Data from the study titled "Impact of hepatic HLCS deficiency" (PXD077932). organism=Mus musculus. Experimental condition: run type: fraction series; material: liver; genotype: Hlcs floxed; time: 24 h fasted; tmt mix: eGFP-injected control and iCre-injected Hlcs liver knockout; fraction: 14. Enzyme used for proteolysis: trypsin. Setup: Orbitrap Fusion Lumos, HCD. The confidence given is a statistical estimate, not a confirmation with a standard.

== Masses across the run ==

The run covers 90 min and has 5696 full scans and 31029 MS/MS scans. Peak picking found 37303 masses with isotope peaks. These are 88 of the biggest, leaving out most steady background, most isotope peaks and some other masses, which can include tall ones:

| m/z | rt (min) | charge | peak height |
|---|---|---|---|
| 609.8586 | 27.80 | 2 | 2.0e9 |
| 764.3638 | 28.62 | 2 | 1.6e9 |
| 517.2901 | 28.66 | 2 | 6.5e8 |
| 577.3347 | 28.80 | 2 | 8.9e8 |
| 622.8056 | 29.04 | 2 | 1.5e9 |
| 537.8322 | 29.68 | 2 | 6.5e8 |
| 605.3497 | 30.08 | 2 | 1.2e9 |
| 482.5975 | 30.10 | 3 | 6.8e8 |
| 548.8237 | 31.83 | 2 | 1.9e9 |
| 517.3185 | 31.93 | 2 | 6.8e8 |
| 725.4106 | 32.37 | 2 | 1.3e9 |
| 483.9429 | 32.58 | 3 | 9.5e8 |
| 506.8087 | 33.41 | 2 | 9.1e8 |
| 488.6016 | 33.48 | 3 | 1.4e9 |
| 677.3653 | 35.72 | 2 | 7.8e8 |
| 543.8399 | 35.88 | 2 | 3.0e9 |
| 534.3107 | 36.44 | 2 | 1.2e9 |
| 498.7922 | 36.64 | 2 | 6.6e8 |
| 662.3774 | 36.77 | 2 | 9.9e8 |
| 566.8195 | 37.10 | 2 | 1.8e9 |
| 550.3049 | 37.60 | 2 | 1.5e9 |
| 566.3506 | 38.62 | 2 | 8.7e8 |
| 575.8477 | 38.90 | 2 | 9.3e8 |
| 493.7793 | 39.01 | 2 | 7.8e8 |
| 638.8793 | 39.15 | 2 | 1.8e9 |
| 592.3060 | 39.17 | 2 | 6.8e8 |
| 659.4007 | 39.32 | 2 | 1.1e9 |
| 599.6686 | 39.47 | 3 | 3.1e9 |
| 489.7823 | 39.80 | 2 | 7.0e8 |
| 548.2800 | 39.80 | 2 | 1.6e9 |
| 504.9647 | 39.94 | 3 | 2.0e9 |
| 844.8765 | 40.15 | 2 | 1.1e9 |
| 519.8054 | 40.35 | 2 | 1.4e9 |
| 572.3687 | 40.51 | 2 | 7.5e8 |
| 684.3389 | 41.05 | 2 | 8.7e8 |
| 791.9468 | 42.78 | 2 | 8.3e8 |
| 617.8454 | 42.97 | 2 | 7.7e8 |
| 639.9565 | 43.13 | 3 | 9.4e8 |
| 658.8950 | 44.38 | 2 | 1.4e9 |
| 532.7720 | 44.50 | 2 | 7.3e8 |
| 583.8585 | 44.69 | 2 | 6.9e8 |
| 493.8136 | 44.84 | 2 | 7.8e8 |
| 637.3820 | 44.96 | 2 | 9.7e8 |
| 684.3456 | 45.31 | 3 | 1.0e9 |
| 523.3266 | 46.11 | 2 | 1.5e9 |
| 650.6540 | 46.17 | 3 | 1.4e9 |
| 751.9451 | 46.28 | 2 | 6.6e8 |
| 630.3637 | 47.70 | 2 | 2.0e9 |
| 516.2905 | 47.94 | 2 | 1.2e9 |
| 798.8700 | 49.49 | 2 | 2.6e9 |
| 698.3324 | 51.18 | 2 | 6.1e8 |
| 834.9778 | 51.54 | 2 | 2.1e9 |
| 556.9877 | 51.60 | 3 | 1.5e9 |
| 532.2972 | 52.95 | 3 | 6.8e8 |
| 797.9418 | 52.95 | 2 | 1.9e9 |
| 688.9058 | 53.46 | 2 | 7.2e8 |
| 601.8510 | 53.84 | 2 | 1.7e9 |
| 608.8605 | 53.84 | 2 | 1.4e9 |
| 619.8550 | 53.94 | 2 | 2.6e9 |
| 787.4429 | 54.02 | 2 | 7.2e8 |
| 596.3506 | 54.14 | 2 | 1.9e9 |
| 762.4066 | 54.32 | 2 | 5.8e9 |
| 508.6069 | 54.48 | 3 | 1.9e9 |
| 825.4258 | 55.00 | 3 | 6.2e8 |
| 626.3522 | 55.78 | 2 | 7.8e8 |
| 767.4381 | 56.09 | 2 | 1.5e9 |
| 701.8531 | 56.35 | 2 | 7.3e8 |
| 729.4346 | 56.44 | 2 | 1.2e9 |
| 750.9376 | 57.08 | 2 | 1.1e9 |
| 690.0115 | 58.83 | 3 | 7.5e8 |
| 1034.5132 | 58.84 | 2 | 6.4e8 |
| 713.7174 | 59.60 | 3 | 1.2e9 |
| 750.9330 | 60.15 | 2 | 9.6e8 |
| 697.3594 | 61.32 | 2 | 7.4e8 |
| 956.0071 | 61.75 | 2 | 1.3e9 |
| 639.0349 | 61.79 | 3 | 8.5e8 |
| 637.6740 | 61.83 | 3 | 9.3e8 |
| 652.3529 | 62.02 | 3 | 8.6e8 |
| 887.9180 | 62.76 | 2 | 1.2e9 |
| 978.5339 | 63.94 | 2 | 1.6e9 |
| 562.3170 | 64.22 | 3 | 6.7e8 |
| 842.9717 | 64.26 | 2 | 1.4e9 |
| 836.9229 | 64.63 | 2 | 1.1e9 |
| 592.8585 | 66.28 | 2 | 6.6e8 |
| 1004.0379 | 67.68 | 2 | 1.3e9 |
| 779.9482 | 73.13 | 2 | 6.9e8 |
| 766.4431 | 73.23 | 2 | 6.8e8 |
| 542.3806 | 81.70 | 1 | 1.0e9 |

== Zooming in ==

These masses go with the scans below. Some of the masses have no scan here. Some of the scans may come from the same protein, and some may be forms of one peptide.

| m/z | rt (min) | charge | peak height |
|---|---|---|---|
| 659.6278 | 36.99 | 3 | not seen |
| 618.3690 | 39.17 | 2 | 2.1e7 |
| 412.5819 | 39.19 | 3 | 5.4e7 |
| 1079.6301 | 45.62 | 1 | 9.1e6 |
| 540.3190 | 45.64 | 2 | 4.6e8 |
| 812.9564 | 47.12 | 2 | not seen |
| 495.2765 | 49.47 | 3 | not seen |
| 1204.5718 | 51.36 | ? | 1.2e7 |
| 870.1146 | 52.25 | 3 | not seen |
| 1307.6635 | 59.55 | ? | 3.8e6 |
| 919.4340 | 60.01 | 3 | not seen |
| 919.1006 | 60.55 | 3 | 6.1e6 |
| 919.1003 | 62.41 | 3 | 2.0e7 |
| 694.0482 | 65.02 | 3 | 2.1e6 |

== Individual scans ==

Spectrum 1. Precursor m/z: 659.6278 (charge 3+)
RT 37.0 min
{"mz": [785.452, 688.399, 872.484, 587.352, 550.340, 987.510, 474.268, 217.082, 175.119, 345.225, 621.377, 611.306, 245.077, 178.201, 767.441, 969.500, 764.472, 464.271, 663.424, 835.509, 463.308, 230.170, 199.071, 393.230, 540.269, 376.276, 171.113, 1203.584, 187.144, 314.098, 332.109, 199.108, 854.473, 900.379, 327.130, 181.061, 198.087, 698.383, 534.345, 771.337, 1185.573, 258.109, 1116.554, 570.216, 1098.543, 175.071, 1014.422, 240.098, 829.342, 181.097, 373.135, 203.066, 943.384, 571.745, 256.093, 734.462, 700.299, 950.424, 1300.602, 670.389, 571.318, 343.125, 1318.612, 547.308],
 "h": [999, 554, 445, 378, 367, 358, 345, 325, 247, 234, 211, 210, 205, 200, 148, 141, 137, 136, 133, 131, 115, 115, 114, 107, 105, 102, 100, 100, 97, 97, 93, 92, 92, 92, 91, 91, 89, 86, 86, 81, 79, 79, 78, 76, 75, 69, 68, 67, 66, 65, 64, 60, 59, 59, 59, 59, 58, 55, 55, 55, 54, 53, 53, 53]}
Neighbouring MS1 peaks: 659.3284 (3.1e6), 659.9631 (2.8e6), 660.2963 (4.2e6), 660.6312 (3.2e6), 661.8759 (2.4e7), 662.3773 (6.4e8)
Potential peptides:
1. DEQGSAADSEDSPTIEAVR	0.99
Annotation: 785.452 [y7], 688.399 [y6], 872.484 [y8], 587.352 [y5], 987.510 [y9], 474.268 [y4], 217.082 [a2], 175.119 [y1], 345.225 [y3], 245.077 [b2], 767.441 [y7-H2O], 969.500 [y9-H2O], 393.230 [y7 2+], 171.113 [internal AV], 1203.584 [y11], 314.098 [internal DSE-H2O], 332.109 [internal DSE], 199.108 [internal PT], 854.473 [y8-H2O], 1185.573 [y11-H2O], 258.109 [internal EQ], 1116.554 [y10], 570.216 [b6-H2O], 1098.543 [y10-H2O], 175.071 [internal DS-CO], 240.098 [internal EQ-H2O], 181.097 [internal PT-H2O], 373.135 [b3], 203.066 [internal DS], 1300.602 [y12-H2O], 670.389 [y6-H2O], 1318.612 [y12]

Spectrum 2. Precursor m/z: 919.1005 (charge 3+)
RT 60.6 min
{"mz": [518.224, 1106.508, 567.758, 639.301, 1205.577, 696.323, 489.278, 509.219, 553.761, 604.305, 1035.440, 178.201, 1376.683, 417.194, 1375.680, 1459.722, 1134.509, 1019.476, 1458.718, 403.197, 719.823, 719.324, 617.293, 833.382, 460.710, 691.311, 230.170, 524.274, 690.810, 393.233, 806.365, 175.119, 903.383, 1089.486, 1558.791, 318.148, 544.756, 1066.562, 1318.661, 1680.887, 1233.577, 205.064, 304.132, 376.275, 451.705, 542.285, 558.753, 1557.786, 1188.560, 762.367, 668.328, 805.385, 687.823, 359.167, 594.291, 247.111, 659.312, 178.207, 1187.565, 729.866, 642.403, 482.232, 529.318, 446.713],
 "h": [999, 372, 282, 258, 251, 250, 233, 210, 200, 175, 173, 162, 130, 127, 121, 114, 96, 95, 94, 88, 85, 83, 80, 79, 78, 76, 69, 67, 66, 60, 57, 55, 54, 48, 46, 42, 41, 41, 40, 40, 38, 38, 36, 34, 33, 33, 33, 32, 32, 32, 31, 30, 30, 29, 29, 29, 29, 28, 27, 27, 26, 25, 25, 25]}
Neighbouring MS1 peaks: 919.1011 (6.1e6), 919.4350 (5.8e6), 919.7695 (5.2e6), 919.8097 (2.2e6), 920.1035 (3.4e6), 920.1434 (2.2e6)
Potential peptides:
1. [+229.1629]-YMN[+0.9840]GHSDVVM[+15.9949]GLVSVNSDDLNSR	0.99
Annotation: 518.224 [b7 2+], 1106.508 [y10], 567.758 [b8 2+], 639.301 [b3], 1205.577 [y11], 696.323 [b4], 489.278 [y4], 509.219 [b7-H2O 2+], 553.761 [y10 2+], 604.305 [y5], 1035.440 [b7], 1376.683 [y13 isotope], 417.194 [b5 2+], 1375.680 [y13], 1459.722 [y14-CH4SO isotope], 1134.509 [b8], 1019.476 [y9], 1458.718 [y14-CH4SO], 617.293 [b9 2+], 833.382 [b5], 460.710 [b6 2+], 691.311 [b10 2+ isotope], 230.170 [intact tag], 524.274 [b2], 690.810 [b10 2+], 393.233 [b1], 806.365 [y7], 175.119 [y1], 903.383 [b6-NH3], 1089.486 [y10-NH3], 1558.791 [y15-CH4SO isotope], 318.148 [internal M[+15.9949]GL], 544.756 [y10-H2O 2+], 1318.661 [y12], 1233.577 [b9], 205.064 [internal M[+15.9949]G], 304.132 [internal VM[+15.9949]G], 451.705 [b6-H2O 2+], 558.753 [b8-H2O 2+], 1557.786 [y15-CH4SO], 1188.560 [y11-NH3], 668.328 [a4], 805.385 [a5], 359.167 [y3-NH3], 594.291 [y11-H2O 2+], 247.111 [internal VM[+15.9949]], 1187.565 [y11-H2O]

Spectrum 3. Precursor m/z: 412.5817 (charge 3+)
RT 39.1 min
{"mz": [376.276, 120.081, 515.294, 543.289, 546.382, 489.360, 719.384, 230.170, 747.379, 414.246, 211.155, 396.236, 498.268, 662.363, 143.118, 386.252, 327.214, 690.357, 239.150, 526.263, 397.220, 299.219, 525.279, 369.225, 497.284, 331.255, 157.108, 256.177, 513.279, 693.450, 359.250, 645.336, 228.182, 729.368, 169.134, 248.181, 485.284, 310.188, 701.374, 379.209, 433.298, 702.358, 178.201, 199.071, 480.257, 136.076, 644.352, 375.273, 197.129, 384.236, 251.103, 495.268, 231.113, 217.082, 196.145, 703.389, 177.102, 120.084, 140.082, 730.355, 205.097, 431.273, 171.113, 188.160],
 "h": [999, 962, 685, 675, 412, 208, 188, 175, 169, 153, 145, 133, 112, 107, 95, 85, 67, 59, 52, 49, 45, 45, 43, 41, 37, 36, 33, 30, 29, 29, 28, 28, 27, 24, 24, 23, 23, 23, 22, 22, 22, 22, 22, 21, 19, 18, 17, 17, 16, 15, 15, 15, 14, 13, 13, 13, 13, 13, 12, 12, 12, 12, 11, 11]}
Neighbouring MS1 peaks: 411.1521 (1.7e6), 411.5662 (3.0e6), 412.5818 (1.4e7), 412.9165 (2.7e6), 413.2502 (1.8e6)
Potential peptides:
1. RVASEFGLK[+229.1629]	0.99
Annotation: 376.276 [y1], 120.081 [b2-NH3 2+], 515.294 [a5], 543.289 [b5], 546.382 [y3], 489.360 [y2], 719.384 [a7], 230.170 [intact tag], 747.379 [b7], 414.246 [b4], 396.236 [b4-H2O], 662.363 [a6], 143.118 [internal VA-CO], 386.252 [a4], 327.214 [b3], 690.357 [b6], 239.150 [b2-NH3], 526.263 [b5-NH3], 397.220 [b4-NH3], 299.219 [a3], 525.279 [b5-H2O], 256.177 [b2], 693.450 [y4], 359.250 [y1-NH3], 228.182 [a2], 729.368 [b7-H2O], 310.188 [b3-NH3], 199.071 [internal SE-H2O], 217.082 [internal SE], 177.102 [internal FG-CO], 730.355 [b7-NH3], 205.097 [internal FG], 171.113 [internal VA]

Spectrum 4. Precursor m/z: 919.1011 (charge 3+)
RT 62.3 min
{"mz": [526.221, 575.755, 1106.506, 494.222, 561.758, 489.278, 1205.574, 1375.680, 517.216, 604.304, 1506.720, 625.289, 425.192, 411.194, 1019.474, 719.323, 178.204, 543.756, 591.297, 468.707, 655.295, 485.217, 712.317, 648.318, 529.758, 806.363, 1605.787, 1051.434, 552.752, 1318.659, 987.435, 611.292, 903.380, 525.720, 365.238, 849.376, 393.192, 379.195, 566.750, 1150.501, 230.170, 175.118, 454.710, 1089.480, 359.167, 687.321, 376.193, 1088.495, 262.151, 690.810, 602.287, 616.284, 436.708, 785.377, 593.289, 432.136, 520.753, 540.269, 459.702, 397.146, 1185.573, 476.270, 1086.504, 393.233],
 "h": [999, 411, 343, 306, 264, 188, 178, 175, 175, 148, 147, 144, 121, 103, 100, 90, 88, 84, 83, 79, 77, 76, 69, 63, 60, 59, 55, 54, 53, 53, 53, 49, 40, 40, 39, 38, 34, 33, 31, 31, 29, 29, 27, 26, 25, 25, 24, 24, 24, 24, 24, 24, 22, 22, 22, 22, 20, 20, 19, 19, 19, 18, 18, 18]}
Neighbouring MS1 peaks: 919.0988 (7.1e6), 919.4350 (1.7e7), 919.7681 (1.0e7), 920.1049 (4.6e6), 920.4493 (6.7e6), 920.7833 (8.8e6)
The same precursor as scan 2, but 2 min later. A modification may sit on another residue here, which would move the fragments between the two sites. Shared peaks include scan 2's y4, y5, y7, y9, y10, y11, y12 and y13.
Potential peptides:
1. [+229.1629]-YM[+15.9949]N[+0.9840]GHSDVVMGLVSVNSDDLNSR	0.99
Annotation: 526.221 [b7 2+], 575.755 [b8 2+], 1106.506 [y10], 489.278 [y4], 1205.574 [y11], 1375.680 [y13], 517.216 [b7-H2O 2+], 604.304 [y5], 1506.720 [y14], 625.289 [b9 2+], 425.192 [b5 2+], 1019.474 [y9], 591.297 [b3-CH4SO], 468.707 [b6 2+], 655.295 [b3], 712.317 [b4], 648.318 [b4-CH4SO], 806.363 [y7], 1605.787 [y15], 1051.434 [b7], 1318.659 [y12], 987.435 [b7-CH4SO], 903.380 [y8-NH3], 365.238 [a1], 849.376 [b5], 566.750 [b8-H2O 2+], 1150.501 [b8], 230.170 [intact tag], 175.118 [y1], 1089.480 [y10-NH3], 359.167 [y3-NH3], 376.193 [y3], 1088.495 [y10-H2O], 262.151 [y2], 690.810 [b10 2+], 616.284 [b9-H2O 2+], 785.377 [b5-CH4SO], 432.136 [internal NSDD], 540.269 [b2], 459.702 [b6-H2O 2+], 397.146 [internal N[+0.9840]GHS], 1185.573 [b9-CH4SO], 476.270 [b2-CH4SO], 1086.504 [b8-CH4SO], 393.233 [b1]

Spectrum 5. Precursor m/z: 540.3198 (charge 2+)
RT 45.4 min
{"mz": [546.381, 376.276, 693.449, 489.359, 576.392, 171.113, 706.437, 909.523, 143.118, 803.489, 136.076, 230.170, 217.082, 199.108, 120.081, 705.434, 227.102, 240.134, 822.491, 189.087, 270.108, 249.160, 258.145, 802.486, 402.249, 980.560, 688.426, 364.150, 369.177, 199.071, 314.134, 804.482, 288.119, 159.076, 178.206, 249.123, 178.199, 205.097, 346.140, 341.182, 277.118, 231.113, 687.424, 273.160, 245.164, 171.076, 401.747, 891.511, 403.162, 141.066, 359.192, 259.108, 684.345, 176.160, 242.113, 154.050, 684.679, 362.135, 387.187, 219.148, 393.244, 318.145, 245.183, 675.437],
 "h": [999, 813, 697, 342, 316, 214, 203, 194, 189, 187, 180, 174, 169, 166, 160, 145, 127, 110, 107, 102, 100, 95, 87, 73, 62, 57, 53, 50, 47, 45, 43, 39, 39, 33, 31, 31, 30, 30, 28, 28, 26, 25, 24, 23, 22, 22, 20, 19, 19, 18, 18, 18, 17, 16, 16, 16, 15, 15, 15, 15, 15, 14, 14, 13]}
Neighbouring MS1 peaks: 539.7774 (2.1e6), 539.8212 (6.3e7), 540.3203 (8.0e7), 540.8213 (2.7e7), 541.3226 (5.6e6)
Against scan 3, the neutral mass is about 156.10 Da lighter. The peaks in common include scan 3's y1, y2, y3 and y4. Shifted by that mass: scan 3's b3 to 171.113 (b2 here), b4 to 258.145 (b3 here), b5 to 387.187 (b4 here).
Potential peptides:
1. VASEFGLK[+229.1629]	0.99
Annotation: 546.381 [y3], 376.276 [y1], 693.449 [y4], 489.359 [y2], 171.113 [b2], 909.523 [y6], 143.118 [a2], 230.170 [intact tag], 217.082 [internal SE], 120.081 [immonium F], 240.134 [b3-H2O], 822.491 [y5], 189.087 [internal SE-CO], 270.108 [internal ASE-H2O], 258.145 [b3], 980.560 [y7], 364.150 [internal SEF], 369.177 [b4-H2O], 199.071 [internal SE-H2O], 804.482 [y5-H2O], 288.119 [internal ASE], 159.076 [internal AS], 249.123 [internal EF-CO], 205.097 [internal FG], 346.140 [internal SEF-H2O], 277.118 [internal EF], 891.511 [y6-H2O], 141.066 [internal AS-H2O], 359.192 [a4], 259.108 [internal EF-H2O], 387.187 [b4], 675.437 [y4-H2O]

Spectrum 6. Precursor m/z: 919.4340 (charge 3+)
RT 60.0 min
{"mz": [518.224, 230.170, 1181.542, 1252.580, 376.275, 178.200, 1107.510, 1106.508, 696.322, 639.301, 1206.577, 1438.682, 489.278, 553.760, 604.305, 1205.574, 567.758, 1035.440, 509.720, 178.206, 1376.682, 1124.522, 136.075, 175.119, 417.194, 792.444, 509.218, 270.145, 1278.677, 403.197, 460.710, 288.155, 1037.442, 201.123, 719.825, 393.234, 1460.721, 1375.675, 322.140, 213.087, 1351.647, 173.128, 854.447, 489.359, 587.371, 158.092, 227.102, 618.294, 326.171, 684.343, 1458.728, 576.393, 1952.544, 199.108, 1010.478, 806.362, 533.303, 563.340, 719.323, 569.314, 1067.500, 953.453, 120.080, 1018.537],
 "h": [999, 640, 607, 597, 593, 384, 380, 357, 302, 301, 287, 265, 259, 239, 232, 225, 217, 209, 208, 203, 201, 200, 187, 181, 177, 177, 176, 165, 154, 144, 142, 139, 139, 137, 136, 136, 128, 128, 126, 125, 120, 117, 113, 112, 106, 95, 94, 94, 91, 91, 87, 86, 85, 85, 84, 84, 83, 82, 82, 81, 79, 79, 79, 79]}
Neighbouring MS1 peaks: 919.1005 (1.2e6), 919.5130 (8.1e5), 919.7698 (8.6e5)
Potential peptides:
1. [+229.1629]-YMN[+0.9840]GHSDVVM[+15.9949]GLVSVNSDDLNSR at M+1	0.75
Annotation: 518.224 [b7 2+], 230.170 [intact tag], 1181.542 [b20-H2O 2+], 1107.510 [y21-H2O 2+], 1106.508 [y10], 696.322 [b4], 639.301 [b3], 1206.577 [y11 isotope], 489.278 [y4], 553.760 [y10 2+], 604.305 [y5], 1205.574 [y11], 567.758 [b8 2+], 1035.440 [b7], 509.720 [b7-H2O 2+ isotope], 1376.682 [y13 isotope], 136.075 [immonium Y], 175.119 [y1], 417.194 [b5 2+], 509.218 [b7-H2O 2+], 460.710 [b6 2+], 393.234 [b1], 1375.675 [y13], 158.092 [y1-NH3], 1010.478 [b17-NH3 2+], 806.362 [y7], 1067.500 [b18-H2O 2+], 953.453 [y18-NH3 2+]

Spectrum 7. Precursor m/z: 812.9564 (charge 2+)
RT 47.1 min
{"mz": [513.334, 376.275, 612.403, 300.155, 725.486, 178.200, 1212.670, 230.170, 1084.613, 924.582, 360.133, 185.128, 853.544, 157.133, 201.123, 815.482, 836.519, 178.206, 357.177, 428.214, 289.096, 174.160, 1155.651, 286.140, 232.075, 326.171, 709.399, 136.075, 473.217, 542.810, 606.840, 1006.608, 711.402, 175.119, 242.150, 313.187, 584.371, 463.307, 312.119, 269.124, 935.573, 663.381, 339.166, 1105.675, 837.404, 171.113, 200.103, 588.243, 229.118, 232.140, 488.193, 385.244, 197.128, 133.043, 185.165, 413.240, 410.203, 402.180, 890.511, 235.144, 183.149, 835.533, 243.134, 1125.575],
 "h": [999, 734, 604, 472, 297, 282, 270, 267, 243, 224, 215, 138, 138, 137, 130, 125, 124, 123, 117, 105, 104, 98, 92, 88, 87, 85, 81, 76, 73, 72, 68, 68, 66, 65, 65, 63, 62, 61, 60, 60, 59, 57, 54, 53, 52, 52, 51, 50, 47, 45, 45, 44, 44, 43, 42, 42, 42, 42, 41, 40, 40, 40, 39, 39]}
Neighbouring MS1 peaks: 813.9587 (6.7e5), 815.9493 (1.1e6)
Potential peptides:
1. LADIGAC[+57.0215]AQIVHK[+229.1629]	0.99
Annotation: 513.334 [y2], 376.275 [y1], 612.403 [y3], 300.155 [b3], 725.486 [y4], 1212.670 [y9], 230.170 [intact tag], 1084.613 [y7], 924.582 [y6], 360.133 [internal C[+57.0215]AQ], 185.128 [b2], 853.544 [y5], 157.133 [a2], 201.123 [internal DI-CO], 836.519 [y5-NH3], 357.177 [internal ADIG], 289.096 [internal GAC[+57.0215]], 1155.651 [y8], 286.140 [internal DIG], 232.075 [internal AC[+57.0215]], 473.217 [internal C[+57.0215]AQI], 542.810 [y7 2+], 606.840 [y9 2+], 242.150 [internal QI], 313.187 [internal AQI], 663.381 [y10 2+], 171.113 [internal IG], 200.103 [internal AQ], 229.118 [internal DI], 385.244 [a4], 133.043 [immonium C(cam)], 413.240 [b4], 402.180 [internal IGAC[+57.0215]]

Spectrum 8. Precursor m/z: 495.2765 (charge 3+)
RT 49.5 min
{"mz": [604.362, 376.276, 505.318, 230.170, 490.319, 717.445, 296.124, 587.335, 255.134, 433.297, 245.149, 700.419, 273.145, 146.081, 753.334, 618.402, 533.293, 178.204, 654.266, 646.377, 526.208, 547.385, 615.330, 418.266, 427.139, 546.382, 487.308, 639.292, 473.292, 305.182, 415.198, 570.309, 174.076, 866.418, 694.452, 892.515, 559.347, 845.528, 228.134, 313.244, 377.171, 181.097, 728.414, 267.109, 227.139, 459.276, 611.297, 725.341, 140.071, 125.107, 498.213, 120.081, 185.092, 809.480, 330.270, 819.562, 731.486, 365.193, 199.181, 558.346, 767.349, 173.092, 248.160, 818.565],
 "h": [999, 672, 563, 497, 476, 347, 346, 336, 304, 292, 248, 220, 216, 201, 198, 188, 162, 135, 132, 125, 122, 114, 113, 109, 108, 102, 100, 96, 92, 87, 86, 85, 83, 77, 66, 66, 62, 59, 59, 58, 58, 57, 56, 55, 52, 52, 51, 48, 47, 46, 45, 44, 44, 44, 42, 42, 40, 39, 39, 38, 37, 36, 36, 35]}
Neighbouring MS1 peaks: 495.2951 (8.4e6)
Potential peptides:
1. VC[+57.0215]EHLNLLEK[+229.1629]	0.99
Annotation: 376.276 [y1], 505.318 [y2], 230.170 [intact tag], 753.334 [b6], 618.402 [y3], 526.208 [b4], 427.139 [internal C[+57.0215]EH], 487.308 [y2-H2O], 639.292 [b5], 866.418 [b7], 845.528 [y5], 377.171 [b6 2+], 611.297 [a5], 725.341 [a6], 498.213 [a4], 731.486 [y4], 365.193 [internal HLN]

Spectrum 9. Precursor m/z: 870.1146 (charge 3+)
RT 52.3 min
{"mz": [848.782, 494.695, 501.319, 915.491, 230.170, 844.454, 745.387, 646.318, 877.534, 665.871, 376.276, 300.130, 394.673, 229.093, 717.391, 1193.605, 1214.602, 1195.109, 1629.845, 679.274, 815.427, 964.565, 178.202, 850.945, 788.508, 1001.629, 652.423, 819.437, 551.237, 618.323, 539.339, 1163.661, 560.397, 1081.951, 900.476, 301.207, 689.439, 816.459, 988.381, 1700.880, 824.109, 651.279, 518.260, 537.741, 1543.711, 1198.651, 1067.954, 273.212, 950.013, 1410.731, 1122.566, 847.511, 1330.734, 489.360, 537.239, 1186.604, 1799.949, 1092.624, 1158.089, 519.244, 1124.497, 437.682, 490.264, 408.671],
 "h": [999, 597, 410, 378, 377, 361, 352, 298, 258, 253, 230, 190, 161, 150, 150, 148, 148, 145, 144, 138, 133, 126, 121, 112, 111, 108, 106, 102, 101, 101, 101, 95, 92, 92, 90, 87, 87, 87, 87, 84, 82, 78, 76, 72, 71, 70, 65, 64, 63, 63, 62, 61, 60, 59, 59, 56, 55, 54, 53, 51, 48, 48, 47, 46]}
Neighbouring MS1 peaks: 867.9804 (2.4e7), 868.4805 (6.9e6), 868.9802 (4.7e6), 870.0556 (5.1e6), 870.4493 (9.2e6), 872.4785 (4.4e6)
Potential peptides:
1. [+229.1629]-AGC[+57.0215]QVVAPSDMM[+15.9949]DGRVEAIK[+229.1629]	0.50
2. [+229.1629]-AGC[+57.0215]QVVAPSDM[+15.9949]MDGRVEAIK[+229.1629]	0.45
These differ only in where the modification sits.
Annotation, taking the likeliest candidate: 848.782 [p-CH4SO 3+], 501.319 [y7 2+], 915.491 [b7], 230.170 [intact tag], 844.454 [b6], 745.387 [b5], 646.318 [b4], 376.276 [y1], 717.391 [a5], 1214.602 [b10], 1629.845 [y13-CH4SO], 788.508 [y5], 1001.629 [y7], 618.323 [a4], 560.397 [y3], 301.207 [b1], 689.439 [y4], 816.459 [a6], 1700.880 [y14-CH4SO], 518.260 [b3], 1543.711 [b13-CH4SO], 273.212 [a1], 1330.734 [y10-CH4SO], 489.360 [y2], 1186.604 [a10], 1799.949 [y15-CH4SO], 490.264 [a3]

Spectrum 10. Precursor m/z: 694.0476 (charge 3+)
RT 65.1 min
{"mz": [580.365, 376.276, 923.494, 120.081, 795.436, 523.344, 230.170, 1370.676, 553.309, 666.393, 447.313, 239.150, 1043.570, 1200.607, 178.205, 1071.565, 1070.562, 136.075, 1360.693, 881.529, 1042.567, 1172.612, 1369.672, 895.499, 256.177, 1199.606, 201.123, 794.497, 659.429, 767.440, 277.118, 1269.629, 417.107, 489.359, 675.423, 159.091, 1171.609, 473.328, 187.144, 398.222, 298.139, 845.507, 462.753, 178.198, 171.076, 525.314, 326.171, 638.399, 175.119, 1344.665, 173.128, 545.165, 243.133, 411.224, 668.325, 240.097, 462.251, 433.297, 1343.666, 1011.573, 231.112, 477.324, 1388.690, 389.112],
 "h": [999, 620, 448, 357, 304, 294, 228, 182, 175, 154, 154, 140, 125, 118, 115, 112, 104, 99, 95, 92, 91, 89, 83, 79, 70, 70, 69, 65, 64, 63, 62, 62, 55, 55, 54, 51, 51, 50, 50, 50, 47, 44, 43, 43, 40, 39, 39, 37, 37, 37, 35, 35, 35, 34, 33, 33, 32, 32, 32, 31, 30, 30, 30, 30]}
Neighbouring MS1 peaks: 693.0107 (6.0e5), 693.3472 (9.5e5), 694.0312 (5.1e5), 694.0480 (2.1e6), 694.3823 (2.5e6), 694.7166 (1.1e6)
Potential peptides:
1. VRPAELEQFESTIGFK[+229.1629]	0.99
Annotation: 580.365 [y3], 376.276 [y1], 923.494 [b8], 120.081 [b2-NH3 2+], 795.436 [b7], 523.344 [y2], 230.170 [intact tag], 553.309 [b5], 666.393 [b6], 239.150 [b2-NH3], 1071.565 [b9 isotope], 1070.562 [b9], 881.529 [y6], 1042.567 [a9], 1369.672 [b12-H2O], 895.499 [a8], 256.177 [b2], 1199.606 [b10], 794.497 [y5], 767.440 [a7], 277.118 [internal FE], 1171.609 [a10], 398.222 [b7 2+], 298.139 [internal PAE], 525.314 [a5], 638.399 [a6], 243.133 [internal EL], 411.224 [internal PAEL], 668.325 [internal PAELEQ], 462.251 [b8 2+]

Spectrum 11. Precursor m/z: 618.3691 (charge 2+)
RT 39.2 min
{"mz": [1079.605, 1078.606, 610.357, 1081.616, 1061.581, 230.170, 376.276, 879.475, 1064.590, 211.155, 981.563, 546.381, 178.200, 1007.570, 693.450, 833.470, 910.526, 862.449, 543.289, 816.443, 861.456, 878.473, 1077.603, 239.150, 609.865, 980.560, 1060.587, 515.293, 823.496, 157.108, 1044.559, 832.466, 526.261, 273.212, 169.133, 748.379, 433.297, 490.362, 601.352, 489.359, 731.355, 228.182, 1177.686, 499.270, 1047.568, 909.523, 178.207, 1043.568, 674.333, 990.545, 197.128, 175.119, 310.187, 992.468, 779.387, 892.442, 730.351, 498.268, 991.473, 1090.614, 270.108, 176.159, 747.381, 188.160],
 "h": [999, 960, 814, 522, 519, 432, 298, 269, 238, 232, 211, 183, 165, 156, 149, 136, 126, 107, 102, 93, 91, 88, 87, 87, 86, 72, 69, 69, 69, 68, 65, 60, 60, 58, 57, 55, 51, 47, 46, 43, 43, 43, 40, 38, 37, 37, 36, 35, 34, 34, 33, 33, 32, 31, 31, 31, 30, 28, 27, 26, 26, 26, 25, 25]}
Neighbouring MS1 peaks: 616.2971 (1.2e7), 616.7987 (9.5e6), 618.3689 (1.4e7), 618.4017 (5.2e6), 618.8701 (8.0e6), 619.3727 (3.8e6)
Same neutral mass as scan 3, in a different charge state and at about the same time. The peaks in common include scan 3's b5, b7, y1, y2, y3 and y4.
Potential peptides:
1. RVASEFGLK[+229.1629]	0.90
Annotation: 230.170 [intact tag], 376.276 [y1], 546.381 [y3], 693.450 [y4], 543.289 [b5], 239.150 [b2-NH3], 980.560 [y7], 515.293 [a5], 526.261 [b5-NH3], 489.359 [y2], 228.182 [a2], 909.523 [y6], 310.187 [b3-NH3], 730.351 [b7-NH3], 747.381 [b7]

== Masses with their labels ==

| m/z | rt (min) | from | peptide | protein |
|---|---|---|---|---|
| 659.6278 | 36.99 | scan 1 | DEQGSAADSEDSPTIEAVR | Alad |
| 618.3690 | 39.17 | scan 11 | RVASEFGLK[+229.1629] | Cth |
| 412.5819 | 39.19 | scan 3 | RVASEFGLK[+229.1629] | Cth |
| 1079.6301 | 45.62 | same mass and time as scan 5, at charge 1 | VASEFGLK[+229.1629] | Cth |
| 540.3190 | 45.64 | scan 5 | VASEFGLK[+229.1629] | Cth |
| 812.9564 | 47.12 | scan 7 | LADIGAC[+57.0215]AQIVHK[+229.1629] | Cth |
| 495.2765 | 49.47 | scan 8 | VC[+57.0215]EHLNLLEK[+229.1629] | Epb41l2 (or a close relative) |
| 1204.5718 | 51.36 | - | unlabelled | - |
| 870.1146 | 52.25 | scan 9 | [+229.1629]-AGC[+57.0215]QVVAPSDMM[+15.9949]DGRVEAIK[+229.1629] (site uncertain) | Alad |
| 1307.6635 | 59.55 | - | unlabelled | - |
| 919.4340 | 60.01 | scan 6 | [+229.1629]-YMN[+0.9840]GHSDVVM[+15.9949]GLVSVNSDDLNSR at M+1 (uncertain) | Cth, if the peptide is right |
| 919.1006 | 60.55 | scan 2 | [+229.1629]-YMN[+0.9840]GHSDVVM[+15.9949]GLVSVNSDDLNSR | Cth |
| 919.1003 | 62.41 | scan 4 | [+229.1629]-YM[+15.9949]N[+0.9840]GHSDVVMGLVSVNSDDLNSR | Cth |
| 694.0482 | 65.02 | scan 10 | VRPAELEQFESTIGFK[+229.1629] | Epb41l2 |

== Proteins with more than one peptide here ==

- Scans 1 and 9: 2 peptides of Delta-aminolevulinic acid dehydratase (Alad, P10518). These scans cover residues 88-106 and 160-179 of its 330 residues.
- Scans 2, 3, 4, 5, 7 and 11: 4 peptides of Cystathionine gamma-lyase (Cth, Q8VCN5). These scans cover residues 122-130, 165-177 and 212-234 of its 398 residues. Scan 6 may belong here too.
- Scans 8 and 10: 2 peptides of Band 4.1-like protein 2 (Epb41l2, O70318). These scans cover residues 240-249 and 452-467 of its 988 residues. 1 of the peptides could also come from a close relative.